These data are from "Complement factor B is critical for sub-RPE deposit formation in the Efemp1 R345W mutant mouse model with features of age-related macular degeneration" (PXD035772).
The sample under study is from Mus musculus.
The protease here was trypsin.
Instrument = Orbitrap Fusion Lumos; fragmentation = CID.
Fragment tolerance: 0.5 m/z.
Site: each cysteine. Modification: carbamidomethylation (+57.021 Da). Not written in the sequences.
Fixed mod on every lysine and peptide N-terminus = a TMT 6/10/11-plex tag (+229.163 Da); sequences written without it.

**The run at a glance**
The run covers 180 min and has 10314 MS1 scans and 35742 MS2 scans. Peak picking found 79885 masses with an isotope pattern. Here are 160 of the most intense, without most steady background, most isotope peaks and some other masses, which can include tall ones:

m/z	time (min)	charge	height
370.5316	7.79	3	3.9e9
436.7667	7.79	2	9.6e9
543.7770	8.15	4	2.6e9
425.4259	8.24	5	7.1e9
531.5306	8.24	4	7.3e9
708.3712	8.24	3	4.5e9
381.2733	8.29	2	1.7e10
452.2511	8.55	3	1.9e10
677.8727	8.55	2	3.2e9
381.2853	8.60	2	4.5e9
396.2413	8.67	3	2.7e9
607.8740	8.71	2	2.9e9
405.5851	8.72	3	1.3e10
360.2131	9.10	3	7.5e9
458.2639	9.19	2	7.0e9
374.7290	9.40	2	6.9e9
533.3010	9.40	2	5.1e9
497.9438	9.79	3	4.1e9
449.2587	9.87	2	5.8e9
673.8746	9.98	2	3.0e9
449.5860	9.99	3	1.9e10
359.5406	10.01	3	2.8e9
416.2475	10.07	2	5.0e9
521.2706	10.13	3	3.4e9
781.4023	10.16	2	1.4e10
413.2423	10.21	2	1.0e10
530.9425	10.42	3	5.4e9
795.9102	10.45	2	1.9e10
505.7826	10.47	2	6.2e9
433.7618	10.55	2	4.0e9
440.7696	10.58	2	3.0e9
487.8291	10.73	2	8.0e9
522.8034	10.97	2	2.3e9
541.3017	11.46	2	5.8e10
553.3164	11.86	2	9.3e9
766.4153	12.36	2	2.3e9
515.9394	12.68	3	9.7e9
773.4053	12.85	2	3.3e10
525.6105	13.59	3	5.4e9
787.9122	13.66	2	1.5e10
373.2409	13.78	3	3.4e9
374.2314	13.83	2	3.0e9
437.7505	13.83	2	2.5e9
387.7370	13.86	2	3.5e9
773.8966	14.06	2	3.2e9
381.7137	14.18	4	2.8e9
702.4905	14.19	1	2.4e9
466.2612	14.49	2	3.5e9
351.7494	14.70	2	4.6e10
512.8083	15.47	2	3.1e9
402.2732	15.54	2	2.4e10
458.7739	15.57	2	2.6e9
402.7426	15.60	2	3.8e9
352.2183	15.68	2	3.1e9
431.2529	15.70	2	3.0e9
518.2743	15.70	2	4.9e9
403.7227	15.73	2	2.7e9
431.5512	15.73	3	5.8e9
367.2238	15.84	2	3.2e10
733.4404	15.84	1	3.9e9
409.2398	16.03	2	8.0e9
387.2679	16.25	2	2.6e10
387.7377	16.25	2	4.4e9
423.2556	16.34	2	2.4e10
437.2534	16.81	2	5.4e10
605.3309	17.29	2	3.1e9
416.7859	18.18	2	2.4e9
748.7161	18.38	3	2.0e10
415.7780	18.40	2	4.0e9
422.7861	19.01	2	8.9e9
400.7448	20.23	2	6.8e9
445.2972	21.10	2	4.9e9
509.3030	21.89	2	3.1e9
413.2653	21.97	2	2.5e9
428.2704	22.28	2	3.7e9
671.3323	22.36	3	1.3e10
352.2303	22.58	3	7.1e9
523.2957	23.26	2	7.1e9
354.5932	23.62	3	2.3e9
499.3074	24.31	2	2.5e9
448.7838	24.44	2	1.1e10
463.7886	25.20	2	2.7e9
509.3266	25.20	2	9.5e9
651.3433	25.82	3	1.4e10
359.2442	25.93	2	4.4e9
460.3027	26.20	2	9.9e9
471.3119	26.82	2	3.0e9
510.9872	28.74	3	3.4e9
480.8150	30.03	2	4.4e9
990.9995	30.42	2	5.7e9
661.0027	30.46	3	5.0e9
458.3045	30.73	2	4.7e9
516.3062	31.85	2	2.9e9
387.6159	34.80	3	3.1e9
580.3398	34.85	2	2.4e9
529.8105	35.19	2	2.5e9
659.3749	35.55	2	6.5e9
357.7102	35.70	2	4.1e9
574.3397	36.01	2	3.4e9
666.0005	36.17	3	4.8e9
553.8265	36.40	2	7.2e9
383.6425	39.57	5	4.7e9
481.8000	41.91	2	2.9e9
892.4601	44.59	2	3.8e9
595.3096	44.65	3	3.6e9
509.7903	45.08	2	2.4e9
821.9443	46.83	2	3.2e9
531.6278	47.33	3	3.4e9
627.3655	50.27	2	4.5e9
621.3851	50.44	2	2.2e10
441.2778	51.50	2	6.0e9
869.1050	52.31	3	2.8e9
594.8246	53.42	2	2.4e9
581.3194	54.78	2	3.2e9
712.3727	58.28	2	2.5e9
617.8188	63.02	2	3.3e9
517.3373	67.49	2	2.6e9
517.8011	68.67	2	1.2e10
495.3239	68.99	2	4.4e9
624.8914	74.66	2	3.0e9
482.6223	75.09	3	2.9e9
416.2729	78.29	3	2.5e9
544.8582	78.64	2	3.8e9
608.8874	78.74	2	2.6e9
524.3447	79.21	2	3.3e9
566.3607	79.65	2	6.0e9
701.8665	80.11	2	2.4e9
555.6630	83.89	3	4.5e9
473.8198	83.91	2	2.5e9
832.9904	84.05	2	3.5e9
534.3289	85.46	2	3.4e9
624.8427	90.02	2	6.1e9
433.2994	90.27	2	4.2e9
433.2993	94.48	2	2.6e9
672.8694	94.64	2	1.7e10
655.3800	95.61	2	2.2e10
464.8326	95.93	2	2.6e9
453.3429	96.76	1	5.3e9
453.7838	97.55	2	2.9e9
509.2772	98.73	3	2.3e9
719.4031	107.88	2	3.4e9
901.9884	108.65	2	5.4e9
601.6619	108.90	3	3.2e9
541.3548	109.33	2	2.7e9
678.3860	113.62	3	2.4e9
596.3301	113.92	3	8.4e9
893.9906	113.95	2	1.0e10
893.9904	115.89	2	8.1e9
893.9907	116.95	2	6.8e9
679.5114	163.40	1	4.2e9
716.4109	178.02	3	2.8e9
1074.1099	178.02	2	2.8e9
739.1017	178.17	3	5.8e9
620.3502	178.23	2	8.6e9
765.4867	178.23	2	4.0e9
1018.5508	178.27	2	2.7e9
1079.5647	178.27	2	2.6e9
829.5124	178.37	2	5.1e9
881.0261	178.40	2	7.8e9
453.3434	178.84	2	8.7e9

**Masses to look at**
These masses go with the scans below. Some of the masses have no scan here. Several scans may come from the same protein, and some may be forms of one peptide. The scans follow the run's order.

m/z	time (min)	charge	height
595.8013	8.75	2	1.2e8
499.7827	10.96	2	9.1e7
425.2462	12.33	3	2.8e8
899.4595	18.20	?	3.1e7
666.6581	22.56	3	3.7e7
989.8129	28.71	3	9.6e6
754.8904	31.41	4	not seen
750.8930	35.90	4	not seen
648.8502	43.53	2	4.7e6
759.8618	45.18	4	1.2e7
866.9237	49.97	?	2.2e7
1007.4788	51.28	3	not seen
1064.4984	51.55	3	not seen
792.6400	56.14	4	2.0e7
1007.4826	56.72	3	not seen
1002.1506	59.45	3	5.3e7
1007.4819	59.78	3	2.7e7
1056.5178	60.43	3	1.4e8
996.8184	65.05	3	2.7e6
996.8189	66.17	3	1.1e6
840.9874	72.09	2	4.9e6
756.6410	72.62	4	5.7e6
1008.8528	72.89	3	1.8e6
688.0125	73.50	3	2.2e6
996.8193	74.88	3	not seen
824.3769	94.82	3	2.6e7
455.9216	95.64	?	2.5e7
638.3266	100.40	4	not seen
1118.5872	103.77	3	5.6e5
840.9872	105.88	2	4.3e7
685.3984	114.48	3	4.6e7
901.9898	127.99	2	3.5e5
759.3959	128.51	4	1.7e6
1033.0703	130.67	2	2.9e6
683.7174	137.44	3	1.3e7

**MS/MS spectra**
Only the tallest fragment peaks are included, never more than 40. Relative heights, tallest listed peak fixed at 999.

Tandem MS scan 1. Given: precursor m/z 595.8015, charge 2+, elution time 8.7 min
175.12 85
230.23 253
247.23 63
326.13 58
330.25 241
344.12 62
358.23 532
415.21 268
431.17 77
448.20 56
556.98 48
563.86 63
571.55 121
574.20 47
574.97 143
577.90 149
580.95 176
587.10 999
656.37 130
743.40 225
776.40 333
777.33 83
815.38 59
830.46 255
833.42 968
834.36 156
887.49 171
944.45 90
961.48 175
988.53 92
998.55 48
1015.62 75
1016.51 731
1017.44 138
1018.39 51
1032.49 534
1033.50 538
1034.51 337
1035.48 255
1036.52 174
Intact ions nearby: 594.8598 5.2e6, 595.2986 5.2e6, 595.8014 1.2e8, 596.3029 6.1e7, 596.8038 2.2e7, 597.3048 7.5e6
What each peak is: y1 at 175.12, y4 at 448.20, y8 at 776.40, y9 at 833.42, b1 at 358.23, b2 at 415.21, b5 at 656.37, b6 at 743.40, b7 at 830.46, b8 at 887.49, b9 at 1016.51, y3-NH3 at 344.12, y4-NH3 at 431.17, y6-H2O at 574.20, y9-H2O at 815.38, b9-H2O at 998.55, a1 at 330.25, a9 at 988.53, parent-H2O++ at 587.10, y8 iso1 at 777.33, y9 iso1 at 834.36, b9 iso1 at 1017.44
Proposed sequence: QGPSGSSGER (confidence 99%)
Protein: Collagen alpha-1(I) chain (Col1a1, P11087)

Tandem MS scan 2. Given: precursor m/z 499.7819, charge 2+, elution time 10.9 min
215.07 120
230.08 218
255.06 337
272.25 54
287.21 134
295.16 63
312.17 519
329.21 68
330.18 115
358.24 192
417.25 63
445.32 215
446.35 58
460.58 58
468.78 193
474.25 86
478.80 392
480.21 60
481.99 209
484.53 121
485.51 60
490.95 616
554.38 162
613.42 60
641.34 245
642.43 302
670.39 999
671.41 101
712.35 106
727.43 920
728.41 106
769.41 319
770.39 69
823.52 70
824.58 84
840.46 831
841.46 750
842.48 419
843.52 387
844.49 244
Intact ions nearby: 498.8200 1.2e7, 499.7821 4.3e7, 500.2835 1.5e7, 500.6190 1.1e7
What each peak is: y2 at 272.25, y3 at 329.21, y6 at 554.38, y7 at 641.34, y8 at 712.35, b1 at 287.21, b2 at 358.24, b3 at 445.32, b6 at 670.39, b7 at 727.43, b8 at 824.58, y5-NH3 at 480.21, a2 at 330.18, a3 at 417.25, a4 at 474.25, y3-NH3 or y7-H2O++ at 312.17, parent-H2O++ at 490.95, b3 iso1 at 446.35, b6 iso1 at 671.41, b7 iso1 at 728.41
Proposed sequence: GASGPAGPR (confidence 99%)
Protein: Collagen alpha-1(I) chain (Col1a1, P11087)

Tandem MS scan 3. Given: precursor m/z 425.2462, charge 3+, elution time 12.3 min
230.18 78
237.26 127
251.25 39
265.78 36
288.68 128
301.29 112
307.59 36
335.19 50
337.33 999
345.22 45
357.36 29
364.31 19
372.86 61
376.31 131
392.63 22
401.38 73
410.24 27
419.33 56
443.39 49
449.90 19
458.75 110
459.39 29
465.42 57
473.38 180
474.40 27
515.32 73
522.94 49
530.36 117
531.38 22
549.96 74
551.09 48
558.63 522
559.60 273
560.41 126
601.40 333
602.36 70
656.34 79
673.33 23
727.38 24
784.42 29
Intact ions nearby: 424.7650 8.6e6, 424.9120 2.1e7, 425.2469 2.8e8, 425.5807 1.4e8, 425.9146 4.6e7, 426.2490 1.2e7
What each peak is: y1 at 376.31, y2 at 473.38, y2++ at 237.26, y3 at 530.36, y3++ at 265.78, y4 at 601.40, y4++ at 301.29, y7++ at 465.42, b1 at 345.22, b2++ at 251.25, b4 at 673.33, b4++ at 337.33, b5++ at 372.86, b6++ at 401.38, b4-NH3 at 656.34, b5-NH3 at 727.38, b6-NH3 at 784.42, y2 iso1 at 474.40, y3 iso1 at 531.38, y4 iso1 at 602.36
Proposed sequence: DRGDAGPK (confidence 99%)
Protein: Collagen alpha-1(I) chain (Col1a1, P11087)

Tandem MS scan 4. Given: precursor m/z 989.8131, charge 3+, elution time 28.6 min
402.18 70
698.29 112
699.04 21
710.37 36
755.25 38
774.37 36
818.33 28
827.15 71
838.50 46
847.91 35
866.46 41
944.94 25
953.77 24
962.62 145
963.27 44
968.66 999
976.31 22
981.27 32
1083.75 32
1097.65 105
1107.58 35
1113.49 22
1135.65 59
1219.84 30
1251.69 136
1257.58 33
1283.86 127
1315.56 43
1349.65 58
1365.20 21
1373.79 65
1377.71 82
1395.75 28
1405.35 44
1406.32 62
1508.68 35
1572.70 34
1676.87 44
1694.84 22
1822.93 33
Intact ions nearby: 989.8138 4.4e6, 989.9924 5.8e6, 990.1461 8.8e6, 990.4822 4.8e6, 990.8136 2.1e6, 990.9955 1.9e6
What each peak is: y13 at 1315.56, y16 at 1572.70, y21++ at 1135.65, y23++ at 1219.84, y25++ at 1283.86, b2 at 402.18, b6 at 698.29, b7 at 755.25, b11 at 1395.75, b12 at 1508.68, b16 at 1822.93, b17++ at 976.31, b20++ at 1097.65, b11-H2O at 1377.71
Proposed sequence: GDAGPAGPKGEP(+15.99)GSP(+15.99)GENGAP(+15.99)GQM(+15.99)GPR (confidence 25%); GDAGPAGPKGEP(+15.99)GSP(+15.99)GENGAP(+15.99)GQMGP(+15.99)R (confidence 10%)
Protein: Collagen alpha-1(I) chain (Col1a1, P11087), if the peptide is right

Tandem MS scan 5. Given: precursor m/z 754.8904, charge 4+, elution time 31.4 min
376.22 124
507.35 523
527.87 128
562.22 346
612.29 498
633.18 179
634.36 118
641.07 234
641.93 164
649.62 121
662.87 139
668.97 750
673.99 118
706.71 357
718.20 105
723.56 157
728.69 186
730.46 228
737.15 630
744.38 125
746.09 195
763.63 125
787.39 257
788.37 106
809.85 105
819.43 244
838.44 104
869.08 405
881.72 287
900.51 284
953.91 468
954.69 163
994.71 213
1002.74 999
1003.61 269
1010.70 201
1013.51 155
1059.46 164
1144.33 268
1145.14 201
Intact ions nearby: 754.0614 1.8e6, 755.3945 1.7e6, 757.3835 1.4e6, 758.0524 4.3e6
What each peak is: none
Proposed sequence: unassigned

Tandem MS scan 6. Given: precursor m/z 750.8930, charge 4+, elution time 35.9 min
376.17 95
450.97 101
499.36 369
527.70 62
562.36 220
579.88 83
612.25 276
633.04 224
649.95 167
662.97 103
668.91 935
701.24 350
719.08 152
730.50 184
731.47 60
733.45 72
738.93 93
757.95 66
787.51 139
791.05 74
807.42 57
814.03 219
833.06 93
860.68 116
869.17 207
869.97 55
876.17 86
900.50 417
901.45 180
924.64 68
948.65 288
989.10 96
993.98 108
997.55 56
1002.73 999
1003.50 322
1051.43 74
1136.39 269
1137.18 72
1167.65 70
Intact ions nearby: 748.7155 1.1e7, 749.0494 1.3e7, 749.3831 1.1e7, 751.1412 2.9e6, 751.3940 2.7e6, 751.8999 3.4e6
What each peak is: y1 at 376.17, y3 at 562.36, y5 at 730.50, y6 at 787.51, y7 at 900.50, y7++ at 450.97, y10 at 1167.65, y11++ at 633.04, y16++ at 860.68, b14++ at 791.05, b16++ at 869.17, b16+++ at 579.88, b17+++ at 612.25, b18+++ at 649.95, b20+++ at 701.24, b21+++ at 738.93, b22++ at 1136.39, b22+++ at 757.95, b24+++ at 814.03, b25+++ at 833.06, b26+++ at 876.17, b8++ or y8++ at 499.36, y19+++ or b19+++ at 668.91, y19++ or b19++ at 1002.73, y5 iso1 at 731.47, y7 iso1 at 901.45
Proposed sequence: GPRGETGP(+15.99)AGRP(+15.99)GEVGPP(+15.99)GPP(+15.99)GPAGEK (confidence 25%); GP(+15.99)RGETGPAGRP(+15.99)GEVGPP(+15.99)GPP(+15.99)GPAGEK (confidence 20%); GPRGETGPAGRP(+15.99)GEVGP(+15.99)P(+15.99)GPP(+15.99)GPAGEK (confidence 15%)
Protein: Collagen alpha-1(I) chain (Col1a1, P11087), if the peptide is right

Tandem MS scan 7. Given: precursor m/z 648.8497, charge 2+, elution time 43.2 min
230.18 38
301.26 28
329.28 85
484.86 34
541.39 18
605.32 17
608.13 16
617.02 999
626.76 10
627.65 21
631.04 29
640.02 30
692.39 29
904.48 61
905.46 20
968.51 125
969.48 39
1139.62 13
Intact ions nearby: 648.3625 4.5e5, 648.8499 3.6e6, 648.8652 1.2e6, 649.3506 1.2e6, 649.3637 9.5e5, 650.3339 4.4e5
What each peak is: y10++ at 484.86, a1 at 301.26, b1 or y3 at 329.28, y10 or b8 at 968.51, parent-H2O++ at 640.02
Proposed sequence: VP(+15.99)GPMGPSGPR (confidence 25%); VPGPM(+15.99)GPSGPR (confidence 10%); VPGPMGPSGP(+15.99)R (confidence 10%)
Protein: Collagen alpha-1(I) chain (Col1a1, P11087), if the peptide is right

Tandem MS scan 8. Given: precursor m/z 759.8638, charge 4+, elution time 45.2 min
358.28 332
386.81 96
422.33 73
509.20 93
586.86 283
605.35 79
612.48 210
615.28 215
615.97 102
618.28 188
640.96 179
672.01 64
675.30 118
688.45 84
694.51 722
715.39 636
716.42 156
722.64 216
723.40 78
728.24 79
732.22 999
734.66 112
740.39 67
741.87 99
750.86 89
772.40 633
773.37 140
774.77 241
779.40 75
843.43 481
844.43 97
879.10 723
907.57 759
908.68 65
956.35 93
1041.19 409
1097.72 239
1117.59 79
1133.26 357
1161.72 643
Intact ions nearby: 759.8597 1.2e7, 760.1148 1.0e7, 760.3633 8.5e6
What each peak is: y6 at 618.28, y7 at 715.39, y8 at 772.40, y8++ at 386.81, y9 at 843.43, y9++ at 422.33, y13++ at 612.48, y14++ at 640.96, b1 at 358.28, b10++ at 586.86, b11++ at 615.28, b12++ at 672.01, b16++ at 879.10, b17++ at 907.57, b20++ at 1041.19, b21++ at 1097.72, b22++ at 1133.26, b23++ at 1161.72, b18++ or y10 at 956.35, y7 iso1 at 716.42, y8 iso1 at 773.37, y9 iso1 at 844.43
Proposed sequence: QGPSGSSGERGP(+15.99)P(+15.99)GPM(+15.99)GPP(+15.99)GLAGPP(+15.99)GESGR (confidence 15%); QGPSGSSGERGP(+15.99)P(+15.99)GP(+15.99)MGPP(+15.99)GLAGPP(+15.99)GESGR (confidence 10%); QGPSGSSGERGPP(+15.99)GP(+15.99)M(+15.99)GPP(+15.99)GLAGPP(+15.99)GESGR (confidence 5%)
Protein: Collagen alpha-1(I) chain (Col1a1, P11087), if the peptide is right

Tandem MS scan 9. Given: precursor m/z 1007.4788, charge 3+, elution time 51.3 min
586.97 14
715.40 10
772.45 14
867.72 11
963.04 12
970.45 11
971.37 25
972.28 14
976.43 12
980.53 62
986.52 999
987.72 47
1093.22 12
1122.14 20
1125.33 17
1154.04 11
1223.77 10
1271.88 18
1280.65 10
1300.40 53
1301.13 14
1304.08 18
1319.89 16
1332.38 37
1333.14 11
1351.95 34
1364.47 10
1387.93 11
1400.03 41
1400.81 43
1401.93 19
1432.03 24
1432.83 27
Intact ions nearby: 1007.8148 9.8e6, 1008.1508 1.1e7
What each peak is: y29++ at 1332.38, b27++ at 1351.95
Proposed sequence: QGPSGSSGERGPP(+15.99)GPM(+15.99)GPP(+15.99)GLAGPP(+15.99)GESGR (confidence 15%); QGPSGSSGERGPP(+15.99)GP(+15.99)MGPP(+15.99)GLAGPP(+15.99)GESGR (confidence 5%); QGPSGSSGERGP(+15.99)P(+15.99)GPMGPP(+15.99)GLAGPP(+15.99)GESGR (confidence 5%)
Protein: Collagen alpha-1(I) chain (Col1a1, P11087), if the peptide is right

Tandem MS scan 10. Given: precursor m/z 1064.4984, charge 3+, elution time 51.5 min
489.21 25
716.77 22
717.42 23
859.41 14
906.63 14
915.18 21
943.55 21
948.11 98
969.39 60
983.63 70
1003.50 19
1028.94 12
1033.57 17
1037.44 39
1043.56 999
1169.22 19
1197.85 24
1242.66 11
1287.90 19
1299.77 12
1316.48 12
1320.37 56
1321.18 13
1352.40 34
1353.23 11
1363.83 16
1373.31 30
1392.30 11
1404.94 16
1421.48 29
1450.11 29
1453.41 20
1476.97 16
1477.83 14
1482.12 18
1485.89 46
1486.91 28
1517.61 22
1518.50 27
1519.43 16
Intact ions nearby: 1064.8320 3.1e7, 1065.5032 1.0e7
What each peak is: y5 at 489.21, y15++ at 716.77, y26++ at 1197.85, y31++ at 1453.41, y31+++ at 969.39, b27++ at 1352.40, a9 at 1037.44
Proposed sequence: GPP(+15.99)GP(+15.99)MGPP(+15.99)GLAGP(+15.99)PGESGREGSP(+15.99)GAEGSP(+15.99)GR (confidence 15%); GPP(+15.99)GP(+15.99)MGP(+15.99)PGLAGPP(+15.99)GESGREGSP(+15.99)GAEGSP(+15.99)GR (confidence 10%)
Protein: Collagen alpha-1(I) chain (Col1a1, P11087), if the peptide is right

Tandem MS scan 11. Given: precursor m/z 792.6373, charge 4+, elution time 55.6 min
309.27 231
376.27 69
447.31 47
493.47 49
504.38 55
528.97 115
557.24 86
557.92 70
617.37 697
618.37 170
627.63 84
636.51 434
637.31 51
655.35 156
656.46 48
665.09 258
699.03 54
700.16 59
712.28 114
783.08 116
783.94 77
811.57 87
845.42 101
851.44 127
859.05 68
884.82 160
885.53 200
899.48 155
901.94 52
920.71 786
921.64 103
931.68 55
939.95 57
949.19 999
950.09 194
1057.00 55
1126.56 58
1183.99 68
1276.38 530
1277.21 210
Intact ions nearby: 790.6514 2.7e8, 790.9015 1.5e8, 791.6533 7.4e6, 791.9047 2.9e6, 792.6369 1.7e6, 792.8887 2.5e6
What each peak is: y1 at 376.27, y2 at 447.31, y3 at 504.38, y4 at 617.37, y4++ at 309.27, y11++ at 636.51, y12++ at 665.09, y21++ at 1057.00, b8++ at 493.47, b9++ at 528.97, b10++ at 557.24, b13++ at 699.03, b15++ at 783.08, b16++ at 811.57, b17++ at 884.82, b18++ at 920.71, b19++ at 949.19, b24++ at 1183.99, b26++ at 1276.38, y7-H2O at 899.48, b19-H2O++ at 939.95, y4 iso1 at 618.37
Proposed sequence: GAP(+15.99)GDRGEAGP(+15.99)P(+15.99)GPAGFAGP(+15.99)P(+15.99)GADGQP(+15.99)GAK (confidence 50%); GAP(+15.99)GDRGEAGPP(+15.99)GP(+15.99)AGFAGP(+15.99)P(+15.99)GADGQP(+15.99)GAK (confidence 15%)
Protein: Collagen alpha-1(I) chain (Col1a1, P11087), if the peptide is right

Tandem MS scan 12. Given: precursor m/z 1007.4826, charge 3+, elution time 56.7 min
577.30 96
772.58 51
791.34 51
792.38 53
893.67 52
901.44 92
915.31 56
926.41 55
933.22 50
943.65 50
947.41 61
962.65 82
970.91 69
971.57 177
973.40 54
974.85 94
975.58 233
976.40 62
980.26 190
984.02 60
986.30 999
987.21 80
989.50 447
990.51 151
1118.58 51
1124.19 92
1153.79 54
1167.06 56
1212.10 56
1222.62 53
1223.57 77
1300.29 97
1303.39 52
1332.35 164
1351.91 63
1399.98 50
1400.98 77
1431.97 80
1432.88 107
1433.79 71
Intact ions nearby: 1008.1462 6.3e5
What each peak is: none
Proposed sequence: unassigned

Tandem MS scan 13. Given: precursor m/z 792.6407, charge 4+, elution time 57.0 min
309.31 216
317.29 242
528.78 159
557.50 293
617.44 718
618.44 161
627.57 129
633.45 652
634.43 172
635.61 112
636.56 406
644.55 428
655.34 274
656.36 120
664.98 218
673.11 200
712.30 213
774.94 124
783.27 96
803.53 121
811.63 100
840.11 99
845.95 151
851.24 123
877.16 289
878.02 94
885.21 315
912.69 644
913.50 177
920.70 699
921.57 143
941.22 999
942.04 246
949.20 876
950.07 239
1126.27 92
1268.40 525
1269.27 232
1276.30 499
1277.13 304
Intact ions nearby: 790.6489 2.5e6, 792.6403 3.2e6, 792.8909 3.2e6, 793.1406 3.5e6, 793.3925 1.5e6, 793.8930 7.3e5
What each peak is: none
Proposed sequence: not identified

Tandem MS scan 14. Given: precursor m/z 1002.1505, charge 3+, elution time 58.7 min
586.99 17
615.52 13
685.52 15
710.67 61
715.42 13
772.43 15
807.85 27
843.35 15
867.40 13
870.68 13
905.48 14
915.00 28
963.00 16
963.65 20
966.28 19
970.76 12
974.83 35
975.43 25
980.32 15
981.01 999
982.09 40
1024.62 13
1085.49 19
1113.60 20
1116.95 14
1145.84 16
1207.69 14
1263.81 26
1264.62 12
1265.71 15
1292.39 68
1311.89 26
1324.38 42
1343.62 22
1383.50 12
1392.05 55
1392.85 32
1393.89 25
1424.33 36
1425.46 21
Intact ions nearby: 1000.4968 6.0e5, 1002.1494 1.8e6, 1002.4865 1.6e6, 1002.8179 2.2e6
What each peak is: y29++ at 1324.38, b27++ at 1343.62
Proposed sequence: QGPSGSSGERGPP(+15.99)GPM(+15.99)GPPGLAGPP(+15.99)GESGR (confidence 15%); QGPSGSSGERGPP(+15.99)GP(+15.99)MGPPGLAGPP(+15.99)GESGR (confidence 5%); QGPSGSSGERGP(+15.99)P(+15.99)GPMGPPGLAGPP(+15.99)GESGR (confidence 5%)
Protein: Collagen alpha-1(I) chain (Col1a1, P11087), if the peptide is right

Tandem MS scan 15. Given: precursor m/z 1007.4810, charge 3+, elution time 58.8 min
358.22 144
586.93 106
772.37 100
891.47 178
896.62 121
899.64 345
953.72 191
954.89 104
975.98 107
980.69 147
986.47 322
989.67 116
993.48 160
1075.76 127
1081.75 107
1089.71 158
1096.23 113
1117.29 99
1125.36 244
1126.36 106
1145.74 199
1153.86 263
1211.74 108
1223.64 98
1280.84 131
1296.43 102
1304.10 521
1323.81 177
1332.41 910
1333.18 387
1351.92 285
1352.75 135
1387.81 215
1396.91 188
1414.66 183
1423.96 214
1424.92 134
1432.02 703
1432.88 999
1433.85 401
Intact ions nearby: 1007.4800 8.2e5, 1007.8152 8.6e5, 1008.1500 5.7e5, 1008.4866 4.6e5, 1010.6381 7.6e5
What each peak is: y8 at 772.37, y13 at 1223.64, y14 at 1280.84, y19++ at 896.62, y23++ at 1096.23, y26++ at 1211.74, y29++ at 1332.41, b1 at 358.22, b10++ at 586.93, b17++ at 899.64, b21++ at 1089.71, b22++ at 1125.36, b23++ at 1153.86, b27++ at 1351.92, b29++ at 1423.96, b29-H2O++ at 1414.66
Proposed sequence: QGPSGSSGERGPP(+15.99)GPM(+15.99)GPP(+15.99)GLAGPP(+15.99)GESGR (confidence 15%); QGPSGSSGERGP(+15.99)P(+15.99)GPMGPP(+15.99)GLAGPP(+15.99)GESGR (confidence 5%); QGPSGSSGERGPP(+15.99)GP(+15.99)MGPP(+15.99)GLAGPP(+15.99)GESGR (confidence 5%)
Protein: Collagen alpha-1(I) chain (Col1a1, P11087), if the peptide is right

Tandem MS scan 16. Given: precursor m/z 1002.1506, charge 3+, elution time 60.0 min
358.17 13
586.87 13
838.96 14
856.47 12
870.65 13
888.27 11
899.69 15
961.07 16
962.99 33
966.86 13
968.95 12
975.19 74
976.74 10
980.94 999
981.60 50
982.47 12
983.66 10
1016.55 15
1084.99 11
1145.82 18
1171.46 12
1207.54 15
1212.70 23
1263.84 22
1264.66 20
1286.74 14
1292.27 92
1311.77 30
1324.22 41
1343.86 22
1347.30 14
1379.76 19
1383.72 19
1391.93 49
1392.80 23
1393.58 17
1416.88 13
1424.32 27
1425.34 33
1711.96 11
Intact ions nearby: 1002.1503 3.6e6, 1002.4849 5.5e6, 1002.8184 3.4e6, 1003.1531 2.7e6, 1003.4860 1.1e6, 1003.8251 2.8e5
What each peak is: none
Proposed sequence: unknown

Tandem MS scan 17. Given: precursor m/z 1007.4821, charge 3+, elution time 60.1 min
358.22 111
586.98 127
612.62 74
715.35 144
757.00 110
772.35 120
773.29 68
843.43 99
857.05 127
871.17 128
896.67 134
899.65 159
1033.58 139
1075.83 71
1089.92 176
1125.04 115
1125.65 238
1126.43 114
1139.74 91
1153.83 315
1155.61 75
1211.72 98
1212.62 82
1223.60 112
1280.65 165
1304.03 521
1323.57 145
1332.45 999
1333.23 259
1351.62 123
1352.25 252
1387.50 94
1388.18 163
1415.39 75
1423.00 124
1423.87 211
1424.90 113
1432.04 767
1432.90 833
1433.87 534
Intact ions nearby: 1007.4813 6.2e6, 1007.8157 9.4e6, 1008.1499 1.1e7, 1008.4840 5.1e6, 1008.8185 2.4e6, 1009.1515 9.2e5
What each peak is: y7 at 715.35, y8 at 772.35, y9 at 843.43, y13 at 1223.60, y13++ at 612.62, y14 at 1280.65, y19++ at 896.67, y24++ at 1139.74, y26++ at 1211.72, y28++ at 1304.03, y29++ at 1332.45, b1 at 358.22, b10++ at 586.98, b14++ at 757.00, b16++ at 871.17, b17++ at 899.65, b21++ at 1089.92, b22++ at 1125.04, b23++ at 1153.83, b27++ at 1351.62, b29++ at 1423.87, b10-NH3 at 1155.61, y8 iso1 at 773.29
Proposed sequence: QGPSGSSGERGP(+15.99)P(+15.99)GPMGPP(+15.99)GLAGPP(+15.99)GESGR (confidence 35%); QGPSGSSGERGPP(+15.99)GPM(+15.99)GPP(+15.99)GLAGPP(+15.99)GESGR (confidence 15%); QGPSGSSGERGPP(+15.99)GP(+15.99)MGPP(+15.99)GLAGPP(+15.99)GESGR (confidence 10%)
Protein: Collagen alpha-1(I) chain (Col1a1, P11087), if the peptide is right

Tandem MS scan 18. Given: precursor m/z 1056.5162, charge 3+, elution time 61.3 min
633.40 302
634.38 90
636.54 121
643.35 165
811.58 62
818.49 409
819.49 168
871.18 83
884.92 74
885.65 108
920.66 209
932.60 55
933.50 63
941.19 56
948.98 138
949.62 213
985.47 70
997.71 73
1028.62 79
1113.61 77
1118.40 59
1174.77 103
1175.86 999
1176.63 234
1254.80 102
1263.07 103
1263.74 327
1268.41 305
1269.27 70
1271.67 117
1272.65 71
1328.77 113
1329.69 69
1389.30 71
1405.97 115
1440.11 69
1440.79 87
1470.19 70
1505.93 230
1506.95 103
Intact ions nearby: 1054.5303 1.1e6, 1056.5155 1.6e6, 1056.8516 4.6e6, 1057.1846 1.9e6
What each peak is: y11 at 1271.67, y11++ at 636.54, y12 at 1328.77, y25++ at 1263.07, y28++ at 1405.97, b5 at 643.35, b8 at 985.47, b10 at 1113.61, b16++ at 811.58, b17++ at 884.92, b18++ at 920.66, b19++ at 948.98, b24-H2O++ at 1174.77, y11 iso1 at 1272.65, y12 iso1 at 1329.69
Proposed sequence: GAP(+15.99)GDRGEAGP(+15.99)P(+15.99)GPAGFAGP(+15.99)P(+15.99)GADGQP(+15.99)GAK (confidence 20%); GAP(+15.99)GDRGEAGPP(+15.99)GP(+15.99)AGFAGP(+15.99)P(+15.99)GADGQP(+15.99)GAK (confidence 20%)
Protein: Collagen alpha-1(I) chain (Col1a1, P11087), if the peptide is right

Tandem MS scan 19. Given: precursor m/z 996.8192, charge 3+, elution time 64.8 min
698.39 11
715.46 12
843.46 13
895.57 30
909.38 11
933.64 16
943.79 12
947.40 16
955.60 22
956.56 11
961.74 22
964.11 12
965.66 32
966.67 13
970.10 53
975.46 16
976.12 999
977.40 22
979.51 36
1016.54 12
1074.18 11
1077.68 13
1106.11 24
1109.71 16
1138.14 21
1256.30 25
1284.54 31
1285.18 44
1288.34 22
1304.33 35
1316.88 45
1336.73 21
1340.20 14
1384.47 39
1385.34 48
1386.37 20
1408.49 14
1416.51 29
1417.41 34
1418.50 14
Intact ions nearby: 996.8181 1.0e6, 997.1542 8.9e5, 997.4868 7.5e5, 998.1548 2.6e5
What each peak is: b19-H2O++ at 979.51
Proposed sequence: QGPSGSSGERGPPGPMGPP(+15.99)GLAGPP(+15.99)GESGR (confidence 25%); QGPSGSSGERGPP(+15.99)GPMGPPGLAGPP(+15.99)GESGR (confidence 5%)
Protein: Collagen alpha-1(I) chain (Col1a1, P11087), if the peptide is right

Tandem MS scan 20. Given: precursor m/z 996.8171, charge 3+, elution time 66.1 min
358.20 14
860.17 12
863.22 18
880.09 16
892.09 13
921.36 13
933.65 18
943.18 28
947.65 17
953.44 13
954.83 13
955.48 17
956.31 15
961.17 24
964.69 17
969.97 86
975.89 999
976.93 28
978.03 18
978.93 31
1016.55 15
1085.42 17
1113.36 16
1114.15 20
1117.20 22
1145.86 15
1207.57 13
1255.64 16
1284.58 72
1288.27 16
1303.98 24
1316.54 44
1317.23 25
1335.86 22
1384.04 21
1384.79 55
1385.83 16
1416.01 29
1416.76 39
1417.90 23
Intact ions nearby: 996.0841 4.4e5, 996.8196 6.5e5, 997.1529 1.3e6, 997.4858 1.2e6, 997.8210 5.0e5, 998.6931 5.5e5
What each peak is: none
Proposed sequence: unidentified

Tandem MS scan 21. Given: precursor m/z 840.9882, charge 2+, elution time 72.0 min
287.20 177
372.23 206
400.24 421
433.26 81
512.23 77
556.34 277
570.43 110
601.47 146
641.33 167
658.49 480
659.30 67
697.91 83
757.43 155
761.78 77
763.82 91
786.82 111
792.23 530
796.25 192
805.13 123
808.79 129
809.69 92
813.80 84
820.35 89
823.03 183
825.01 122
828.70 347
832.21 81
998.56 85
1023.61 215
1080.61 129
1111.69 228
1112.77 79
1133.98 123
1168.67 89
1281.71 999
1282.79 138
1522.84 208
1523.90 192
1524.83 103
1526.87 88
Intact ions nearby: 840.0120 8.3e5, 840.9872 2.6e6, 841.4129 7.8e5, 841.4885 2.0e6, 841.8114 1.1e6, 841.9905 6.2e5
What each peak is: y2 at 433.26, y4 at 601.47, y5 at 658.49, y6 at 757.43, y7 at 828.70, y9 at 998.56, y10 at 1111.69, y10++ at 556.34, y11 at 1168.67, y12 at 1281.71, y13++ at 697.91, b1 at 287.20, b2 at 400.24, b4 at 570.43, b6 at 796.25, b9 at 1023.61, b10 at 1080.61, a2 at 372.23, y5-NH3 or y12++ at 641.33, parent-H2O++ at 832.21, y5 iso1 at 659.30, y10 iso1 at 1112.77, y12 iso1 at 1282.79
Proposed sequence: GLP(+15.99)GP(+15.99)P(+15.99)GAVGPAGK (confidence 90%)
Protein: Collagen alpha-1(I) chain (Col1a1, P11087)

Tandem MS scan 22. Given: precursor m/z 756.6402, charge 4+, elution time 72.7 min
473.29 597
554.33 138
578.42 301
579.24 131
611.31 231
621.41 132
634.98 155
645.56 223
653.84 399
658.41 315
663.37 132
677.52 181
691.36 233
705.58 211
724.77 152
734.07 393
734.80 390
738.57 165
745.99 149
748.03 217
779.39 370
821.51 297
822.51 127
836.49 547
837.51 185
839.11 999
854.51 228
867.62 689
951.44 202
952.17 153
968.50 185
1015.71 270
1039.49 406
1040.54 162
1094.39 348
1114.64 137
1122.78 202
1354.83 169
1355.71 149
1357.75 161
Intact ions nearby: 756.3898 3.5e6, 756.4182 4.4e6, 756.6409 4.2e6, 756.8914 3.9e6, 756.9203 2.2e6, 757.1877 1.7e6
What each peak is: y5 at 554.33, y6 at 611.31, y8 at 779.39, y9 at 836.49, b9 at 1114.64, b14++ at 734.80, b17++ at 867.62, b19++ at 952.17, b22++ at 1094.39, b23++ at 1122.78, y9 iso1 at 837.51
Proposed sequence: N(+0.98)GDRGETGPAGPAGPIGPAGARGPAGPQGPR picked at isotope +1 (confidence 85%)
Protein: Collagen alpha-1(I) chain (Col1a1, P11087)

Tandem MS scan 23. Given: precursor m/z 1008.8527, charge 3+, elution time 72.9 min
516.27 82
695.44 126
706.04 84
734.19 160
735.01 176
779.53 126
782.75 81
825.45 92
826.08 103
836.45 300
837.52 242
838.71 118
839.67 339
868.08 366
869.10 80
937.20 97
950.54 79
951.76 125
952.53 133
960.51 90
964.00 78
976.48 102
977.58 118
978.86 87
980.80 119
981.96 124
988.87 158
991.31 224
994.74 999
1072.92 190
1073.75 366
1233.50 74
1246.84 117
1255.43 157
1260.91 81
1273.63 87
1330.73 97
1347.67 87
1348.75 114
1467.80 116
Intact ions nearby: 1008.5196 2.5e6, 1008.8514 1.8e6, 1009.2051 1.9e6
What each peak is: y8 at 779.53, y9 at 836.45, b7 at 960.51, b13++ at 706.04, b14 at 1467.80, b16++ at 839.67, b17++ at 868.08, b20++ at 980.80, b28++ at 1347.67, b30+++ at 950.54, y25-H2O++ at 1073.75, y30-H2O++ at 1330.73
Proposed sequence: N(+0.98)GDRGETGPAGPAGPIGPAGARGPAGPQGPR picked at isotope +2 (confidence 80%)
Protein: Collagen alpha-1(I) chain (Col1a1, P11087), if the peptide is right

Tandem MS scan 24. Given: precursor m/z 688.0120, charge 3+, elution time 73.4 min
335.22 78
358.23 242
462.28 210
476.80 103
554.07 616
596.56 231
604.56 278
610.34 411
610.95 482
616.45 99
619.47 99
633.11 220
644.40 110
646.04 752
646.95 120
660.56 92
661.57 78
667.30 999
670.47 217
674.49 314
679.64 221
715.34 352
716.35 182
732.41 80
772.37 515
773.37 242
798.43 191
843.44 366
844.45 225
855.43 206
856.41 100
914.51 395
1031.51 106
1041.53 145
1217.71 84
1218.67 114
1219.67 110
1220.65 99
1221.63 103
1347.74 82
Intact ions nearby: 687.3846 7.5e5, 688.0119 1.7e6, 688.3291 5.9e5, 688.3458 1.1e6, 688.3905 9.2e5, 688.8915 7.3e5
What each peak is: y7 at 715.34, y7++ at 358.23, y8 at 772.37, y9 at 843.44, y13++ at 604.56, y14++ at 633.11, b5 at 667.30, b6 at 798.43, b7 at 855.43, b8++ at 476.80, b10++ at 554.07, b11++ at 610.34, b12++ at 646.04, b13 at 1347.74, b13++ at 674.49, b9-H2O at 1031.51, y7 iso1 at 716.35, y8 iso1 at 773.37, y9 iso1 at 844.45, b7 iso1 at 856.41
Proposed sequence: GPP(+15.99)GP(+15.99)MGPPGLAGPP(+15.99)GESGR (confidence 15%); GP(+15.99)P(+15.99)GPMGPPGLAGPP(+15.99)GESGR (confidence 10%); GPP(+15.99)GPM(+15.99)GPPGLAGPP(+15.99)GESGR (confidence 10%)
Protein: Collagen alpha-1(I) chain (Col1a1, P11087), if the peptide is right

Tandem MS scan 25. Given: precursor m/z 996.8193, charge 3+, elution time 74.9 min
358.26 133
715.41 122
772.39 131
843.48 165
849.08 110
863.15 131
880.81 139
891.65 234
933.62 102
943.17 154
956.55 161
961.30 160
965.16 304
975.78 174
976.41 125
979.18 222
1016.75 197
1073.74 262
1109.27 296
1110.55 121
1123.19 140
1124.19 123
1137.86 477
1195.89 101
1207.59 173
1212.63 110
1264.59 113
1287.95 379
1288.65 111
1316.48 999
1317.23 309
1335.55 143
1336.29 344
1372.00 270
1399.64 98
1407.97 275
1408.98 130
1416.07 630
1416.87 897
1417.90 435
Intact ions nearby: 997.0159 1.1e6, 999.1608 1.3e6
What each peak is: y7 at 715.41, y8 at 772.39, y9 at 843.48, y10 at 956.55, y12 at 1110.55, y13 at 1207.59, y14 at 1264.59, y19++ at 880.81, y26++ at 1195.89, y28++ at 1287.95, y29++ at 1316.48, b1 at 358.26, b16++ at 863.15, b17++ at 891.65, b21++ at 1073.74, b22++ at 1109.27, b23++ at 1137.86, b27++ at 1335.55, b29++ at 1407.97, b11-NH3 at 1212.63, b9 or b20++ at 1016.75
Proposed sequence: QGPSGSSGERGPP(+15.99)GPMGPPGLAGPP(+15.99)GESGR (confidence 45%); QGPSGSSGERGPPGPM(+15.99)GPPGLAGPP(+15.99)GESGR (confidence 5%)
Protein: Collagen alpha-1(I) chain (Col1a1, P11087), if the peptide is right

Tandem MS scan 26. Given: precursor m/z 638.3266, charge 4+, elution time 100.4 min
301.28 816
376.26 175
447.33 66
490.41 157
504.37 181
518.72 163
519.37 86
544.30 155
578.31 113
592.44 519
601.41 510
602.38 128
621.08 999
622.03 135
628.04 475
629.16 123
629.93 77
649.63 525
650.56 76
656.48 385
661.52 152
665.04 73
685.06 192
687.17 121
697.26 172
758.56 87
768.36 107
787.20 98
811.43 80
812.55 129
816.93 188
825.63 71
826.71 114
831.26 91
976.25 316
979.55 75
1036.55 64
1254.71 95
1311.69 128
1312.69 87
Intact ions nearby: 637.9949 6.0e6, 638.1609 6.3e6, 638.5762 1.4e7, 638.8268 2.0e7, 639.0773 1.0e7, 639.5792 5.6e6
What each peak is: y1 at 376.26, y2 at 447.33, y3 at 504.37, y4 at 601.41, y4++ at 301.28, b4 at 544.30, b7 at 811.43, b9 at 979.55, b9++ at 490.41, b10 at 1036.55, b11++ at 592.44, b12 at 1254.71, b12++ at 628.04, b13 at 1311.69, b13++ at 656.48, b17++ at 825.63, y4 iso1 at 602.38, b13 iso1 at 1312.69
Proposed sequence: GEAGPP(+15.99)GPAGFAGPP(+15.99)GADGQPGAK (confidence 35%)
Protein: Collagen alpha-1(I) chain (Col1a1, P11087), if the peptide is right

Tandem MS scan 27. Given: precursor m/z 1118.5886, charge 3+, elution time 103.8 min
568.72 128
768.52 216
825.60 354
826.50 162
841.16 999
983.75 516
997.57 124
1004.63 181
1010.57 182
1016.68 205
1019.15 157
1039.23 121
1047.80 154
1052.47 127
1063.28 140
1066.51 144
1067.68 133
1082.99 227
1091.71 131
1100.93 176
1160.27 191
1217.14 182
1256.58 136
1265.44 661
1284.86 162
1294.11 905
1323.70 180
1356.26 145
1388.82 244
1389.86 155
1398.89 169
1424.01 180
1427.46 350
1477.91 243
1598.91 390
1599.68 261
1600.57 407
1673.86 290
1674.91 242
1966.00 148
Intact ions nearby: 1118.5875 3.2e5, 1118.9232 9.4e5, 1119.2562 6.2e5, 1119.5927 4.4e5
What each peak is: y12 at 1066.51, y15 at 1323.70, y16++ at 841.16, y19 at 1966.00, y19++ at 983.75, y20++ at 1019.15, y21++ at 1047.80, y22++ at 1082.99, y24++ at 1160.27, y31++ at 1477.91, b7 at 825.60, b14 at 1388.82, b17 at 1673.86, b6 or y8 at 768.52, y26++ or b24++ at 1265.44, b25-H2O++ or y27-H2O++ at 1284.86, y27++ or b25++ at 1294.11, y29++ or b27++ at 1398.89, y30++ or b28++ at 1427.46, b7 iso1 at 826.50, b14 iso1 at 1389.86, b17 iso1 at 1674.91
Proposed sequence: GLTGPIGPP(+15.99)GPAGAP(+15.99)GDKGEAGPSGPP(+15.99)GPTGAR (confidence 20%); GLTGPIGPP(+15.99)GPAGAP(+15.99)GDKGEAGP(+15.99)SGPPGPTGAR (confidence 15%)
Protein: Collagen alpha-1(I) chain (Col1a1, P11087), if the peptide is right

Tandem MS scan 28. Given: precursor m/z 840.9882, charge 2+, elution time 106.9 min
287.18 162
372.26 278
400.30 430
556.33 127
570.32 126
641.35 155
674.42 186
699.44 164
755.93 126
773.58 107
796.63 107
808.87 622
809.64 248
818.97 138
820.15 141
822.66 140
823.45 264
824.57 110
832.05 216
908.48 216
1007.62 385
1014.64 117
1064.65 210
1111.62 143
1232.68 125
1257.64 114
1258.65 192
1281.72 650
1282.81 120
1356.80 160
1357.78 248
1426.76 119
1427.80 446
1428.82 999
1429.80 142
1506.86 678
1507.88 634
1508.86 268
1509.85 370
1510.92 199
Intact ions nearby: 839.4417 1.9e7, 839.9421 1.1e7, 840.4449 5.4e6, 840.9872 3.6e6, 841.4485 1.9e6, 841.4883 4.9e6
Same precursor as scan 21, but 35 min later. A modification may sit on another residue here, which would move the fragments between the two sites. Shared peaks include scan 21's b1, b2, b4, y10, y10++ and y12.
What each peak is: y5 at 674.42, y6 at 773.58, y9 at 1014.64, y10 at 1111.62, y10++ at 556.33, y12 at 1281.72, y12++ at 641.35, b1 at 287.18, b2 at 400.30, b4 at 570.32, b8 at 908.48, b9 at 1007.62, b10 at 1064.65, a2 at 372.26, parent-H2O++ at 832.05, y12 iso1 at 1282.81
Proposed sequence: GLP(+15.99)GPP(+15.99)GAVGP(+15.99)AGK (confidence 75%)
Protein: Collagen alpha-1(I) chain (Col1a1, P11087), if the peptide is right

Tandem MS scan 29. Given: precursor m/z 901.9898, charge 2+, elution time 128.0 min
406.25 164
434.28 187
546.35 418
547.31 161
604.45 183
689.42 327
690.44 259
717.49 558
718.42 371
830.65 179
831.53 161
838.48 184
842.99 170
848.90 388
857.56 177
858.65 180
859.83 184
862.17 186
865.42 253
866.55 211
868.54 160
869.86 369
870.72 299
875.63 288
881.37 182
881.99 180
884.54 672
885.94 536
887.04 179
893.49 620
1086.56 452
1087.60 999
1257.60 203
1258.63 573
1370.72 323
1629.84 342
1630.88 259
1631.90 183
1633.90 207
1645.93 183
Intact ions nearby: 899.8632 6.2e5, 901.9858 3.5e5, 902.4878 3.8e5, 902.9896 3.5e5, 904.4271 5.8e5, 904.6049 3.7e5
What each peak is: y3 at 546.35, y9 at 1086.56, b2 at 434.28, b3 at 547.31, b4 at 604.45, b5 at 717.49, b6 at 830.65, b11 at 1257.60, b12 at 1370.72, a2 at 406.25, a5 at 689.42
Proposed sequence: GFP(+15.99)GLP(+15.99)GPSGEP(+15.99)GK (confidence 35%)
Protein: Collagen alpha-1(I) chain (Col1a1, P11087) (or a close relative), if the peptide is right

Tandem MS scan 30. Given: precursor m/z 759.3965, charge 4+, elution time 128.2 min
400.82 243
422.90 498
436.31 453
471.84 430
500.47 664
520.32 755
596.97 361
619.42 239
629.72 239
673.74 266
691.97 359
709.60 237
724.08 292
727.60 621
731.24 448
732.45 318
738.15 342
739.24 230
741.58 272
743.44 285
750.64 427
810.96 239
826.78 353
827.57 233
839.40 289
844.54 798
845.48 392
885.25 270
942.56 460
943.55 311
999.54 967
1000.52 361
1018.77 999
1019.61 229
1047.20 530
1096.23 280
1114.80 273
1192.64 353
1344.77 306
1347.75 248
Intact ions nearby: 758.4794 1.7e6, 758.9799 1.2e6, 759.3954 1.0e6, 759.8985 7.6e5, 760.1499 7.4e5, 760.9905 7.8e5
What each peak is: y7 at 844.54, y7++ at 422.90, y17++ at 885.25, y20++ at 1018.77, y21++ at 1047.20, b6 at 743.44, b7++ at 400.82, b9 at 942.56, b10 at 999.54, b23++ at 1096.23, b15-H2O++ at 724.08, y7 iso1 at 845.48, b9 iso1 at 943.55, b10 iso1 at 1000.52
Proposed sequence: GNDGAVGAAGPP(+15.99)GPTGPTGPP(+15.99)GFP(+15.99)GAVGAK (confidence 30%)
Protein: Collagen alpha-1(I) chain (Col1a1, P11087), if the peptide is right

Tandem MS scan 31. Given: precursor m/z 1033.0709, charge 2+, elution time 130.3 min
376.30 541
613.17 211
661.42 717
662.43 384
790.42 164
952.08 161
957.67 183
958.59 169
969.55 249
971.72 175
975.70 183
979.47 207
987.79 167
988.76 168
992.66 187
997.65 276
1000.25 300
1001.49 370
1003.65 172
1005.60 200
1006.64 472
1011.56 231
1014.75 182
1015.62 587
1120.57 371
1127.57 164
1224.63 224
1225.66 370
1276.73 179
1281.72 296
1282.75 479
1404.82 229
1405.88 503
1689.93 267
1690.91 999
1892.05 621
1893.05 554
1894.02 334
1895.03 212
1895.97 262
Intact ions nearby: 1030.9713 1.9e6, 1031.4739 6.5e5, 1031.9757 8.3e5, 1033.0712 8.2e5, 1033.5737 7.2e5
What each peak is: y1 at 376.30, y4 at 661.42, y8 at 957.67, y9 at 1014.75, y10 at 1127.57, y11 at 1224.63, y11++ at 613.17, y12 at 1281.72, b12 at 1276.73, b14 at 1404.82, b17 at 1689.93, y9-NH3 at 997.65, y4 iso1 at 662.43
Proposed sequence: GLTGP(+15.99)IGPP(+15.99)GPAGAP(+15.99)GDK (confidence 35%)
Protein: Collagen alpha-1(I) chain (Col1a1, P11087), if the peptide is right

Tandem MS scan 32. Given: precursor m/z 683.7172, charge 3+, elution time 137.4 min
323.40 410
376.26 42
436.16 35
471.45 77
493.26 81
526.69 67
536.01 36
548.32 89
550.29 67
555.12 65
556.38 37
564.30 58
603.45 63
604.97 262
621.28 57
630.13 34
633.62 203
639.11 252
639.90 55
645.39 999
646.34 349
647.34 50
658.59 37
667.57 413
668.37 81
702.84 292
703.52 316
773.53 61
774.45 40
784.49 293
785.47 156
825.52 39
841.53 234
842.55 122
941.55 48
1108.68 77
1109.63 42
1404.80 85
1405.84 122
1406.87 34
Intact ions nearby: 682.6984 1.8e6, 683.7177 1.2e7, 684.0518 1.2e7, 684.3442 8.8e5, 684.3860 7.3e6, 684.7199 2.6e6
What each peak is: y1 at 376.26, y3 at 548.32, y4 at 645.39, y4++ at 323.40, y6 at 773.53, y8 at 941.55, y8++ at 471.45, y10++ at 556.38, y11++ at 604.97, y12++ at 633.62, y16++ at 825.52, b6 at 784.49, b7 at 841.53, b10 at 1108.68, b10++ at 555.12, b11++ at 603.45, b12++ at 639.11, b13++ at 667.57, b14 at 1404.80, b14++ at 702.84, b12-H2O++ at 630.13, b13-H2O++ at 658.59, y4 iso1 at 646.34, b6 iso1 at 785.47, b7 iso1 at 842.55, b10 iso1 at 1109.63
Proposed sequence: GLTGP(+15.99)IGPP(+15.99)GPAGAPGDK (confidence 70%)
Protein: Collagen alpha-1(I) chain (Col1a1, P11087), if the peptide is right

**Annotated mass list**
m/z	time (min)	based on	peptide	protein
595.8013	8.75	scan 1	QGPSGSSGER	Col1a1
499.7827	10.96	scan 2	GASGPAGPR	Col1a1
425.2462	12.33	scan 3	DRGDAGPK	Col1a1
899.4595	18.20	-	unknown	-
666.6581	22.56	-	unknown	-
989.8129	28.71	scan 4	GDAGPAGPKGEP(+15.99)GSP(+15.99)GENGAP(+15.99)GQM(+15.99)GPR (only a guess)	Col1a1, if the peptide is right
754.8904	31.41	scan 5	unknown	-
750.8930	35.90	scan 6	GPRGETGP(+15.99)AGRP(+15.99)GEVGPP(+15.99)GPP(+15.99)GPAGEK (only a guess)	Col1a1, if the peptide is right
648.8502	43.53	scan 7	VP(+15.99)GPMGPSGPR (only a guess)	Col1a1, if the peptide is right
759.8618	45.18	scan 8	QGPSGSSGERGP(+15.99)P(+15.99)GPM(+15.99)GPP(+15.99)GLAGPP(+15.99)GESGR (only a guess)	Col1a1, if the peptide is right
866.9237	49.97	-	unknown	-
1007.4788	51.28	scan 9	QGPSGSSGERGPP(+15.99)GPM(+15.99)GPP(+15.99)GLAGPP(+15.99)GESGR (only a guess)	Col1a1, if the peptide is right
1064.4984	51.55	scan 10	GPP(+15.99)GP(+15.99)MGPP(+15.99)GLAGP(+15.99)PGESGREGSP(+15.99)GAEGSP(+15.99)GR (only a guess)	Col1a1, if the peptide is right
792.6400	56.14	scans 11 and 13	GAP(+15.99)GDRGEAGP(+15.99)P(+15.99)GPAGFAGP(+15.99)P(+15.99)GADGQP(+15.99)GAK (only a guess)	Col1a1, if the peptide is right
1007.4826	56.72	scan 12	unknown	-
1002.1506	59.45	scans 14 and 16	QGPSGSSGERGPP(+15.99)GPM(+15.99)GPPGLAGPP(+15.99)GESGR (only a guess)	Col1a1, if the peptide is right
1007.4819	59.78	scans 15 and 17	QGPSGSSGERGP(+15.99)P(+15.99)GPMGPP(+15.99)GLAGPP(+15.99)GESGR (only a guess)	Col1a1, if the peptide is right
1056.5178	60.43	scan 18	GAP(+15.99)GDRGEAGP(+15.99)P(+15.99)GPAGFAGP(+15.99)P(+15.99)GADGQP(+15.99)GAK (only a guess)	Col1a1, if the peptide is right
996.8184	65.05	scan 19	QGPSGSSGERGPPGPMGPP(+15.99)GLAGPP(+15.99)GESGR (only a guess)	Col1a1, if the peptide is right
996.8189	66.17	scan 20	unknown	-
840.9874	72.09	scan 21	GLP(+15.99)GP(+15.99)P(+15.99)GAVGPAGK	Col1a1
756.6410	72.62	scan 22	N(+0.98)GDRGETGPAGPAGPIGPAGARGPAGPQGPR picked at isotope +1	Col1a1
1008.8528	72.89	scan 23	N(+0.98)GDRGETGPAGPAGPIGPAGARGPAGPQGPR picked at isotope +2 (uncertain)	Col1a1, if the peptide is right
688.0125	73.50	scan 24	GPP(+15.99)GP(+15.99)MGPPGLAGPP(+15.99)GESGR (only a guess)	Col1a1, if the peptide is right
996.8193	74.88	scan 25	QGPSGSSGERGPP(+15.99)GPMGPPGLAGPP(+15.99)GESGR (only a guess)	Col1a1, if the peptide is right
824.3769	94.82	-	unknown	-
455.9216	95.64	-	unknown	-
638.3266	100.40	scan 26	GEAGPP(+15.99)GPAGFAGPP(+15.99)GADGQPGAK (only a guess)	Col1a1, if the peptide is right
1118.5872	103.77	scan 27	GLTGPIGPP(+15.99)GPAGAP(+15.99)GDKGEAGPSGPP(+15.99)GPTGAR (only a guess)	Col1a1, if the peptide is right
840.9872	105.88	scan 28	GLP(+15.99)GPP(+15.99)GAVGP(+15.99)AGK (uncertain)	Col1a1, if the peptide is right
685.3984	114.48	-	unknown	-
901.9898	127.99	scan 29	GFP(+15.99)GLP(+15.99)GPSGEP(+15.99)GK (only a guess)	Col1a1 (or a close relative), if the peptide is right
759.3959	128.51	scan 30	GNDGAVGAAGPP(+15.99)GPTGPTGPP(+15.99)GFP(+15.99)GAVGAK (only a guess)	Col1a1, if the peptide is right
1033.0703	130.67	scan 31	GLTGP(+15.99)IGPP(+15.99)GPAGAP(+15.99)GDK (only a guess)	Col1a1, if the peptide is right
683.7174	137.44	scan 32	GLTGP(+15.99)IGPP(+15.99)GPAGAPGDK (uncertain)	Col1a1, if the peptide is right

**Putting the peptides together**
- Scans 1, 2, 3, 21 and 22: 5 peptides of Collagen alpha-1(I) chain (Col1a1, P11087). These scans cover residues 588-601, 733-740, 974-983, 1052-1082 and 1122-1130 of its 1453 residues. Scans 4, 6, 7, 8, 9, 10, 11, 14, 15, 17, 18, 19, 23, 24, 25, 26, 27, 28, 29, 30, 31 and 32 may belong here too.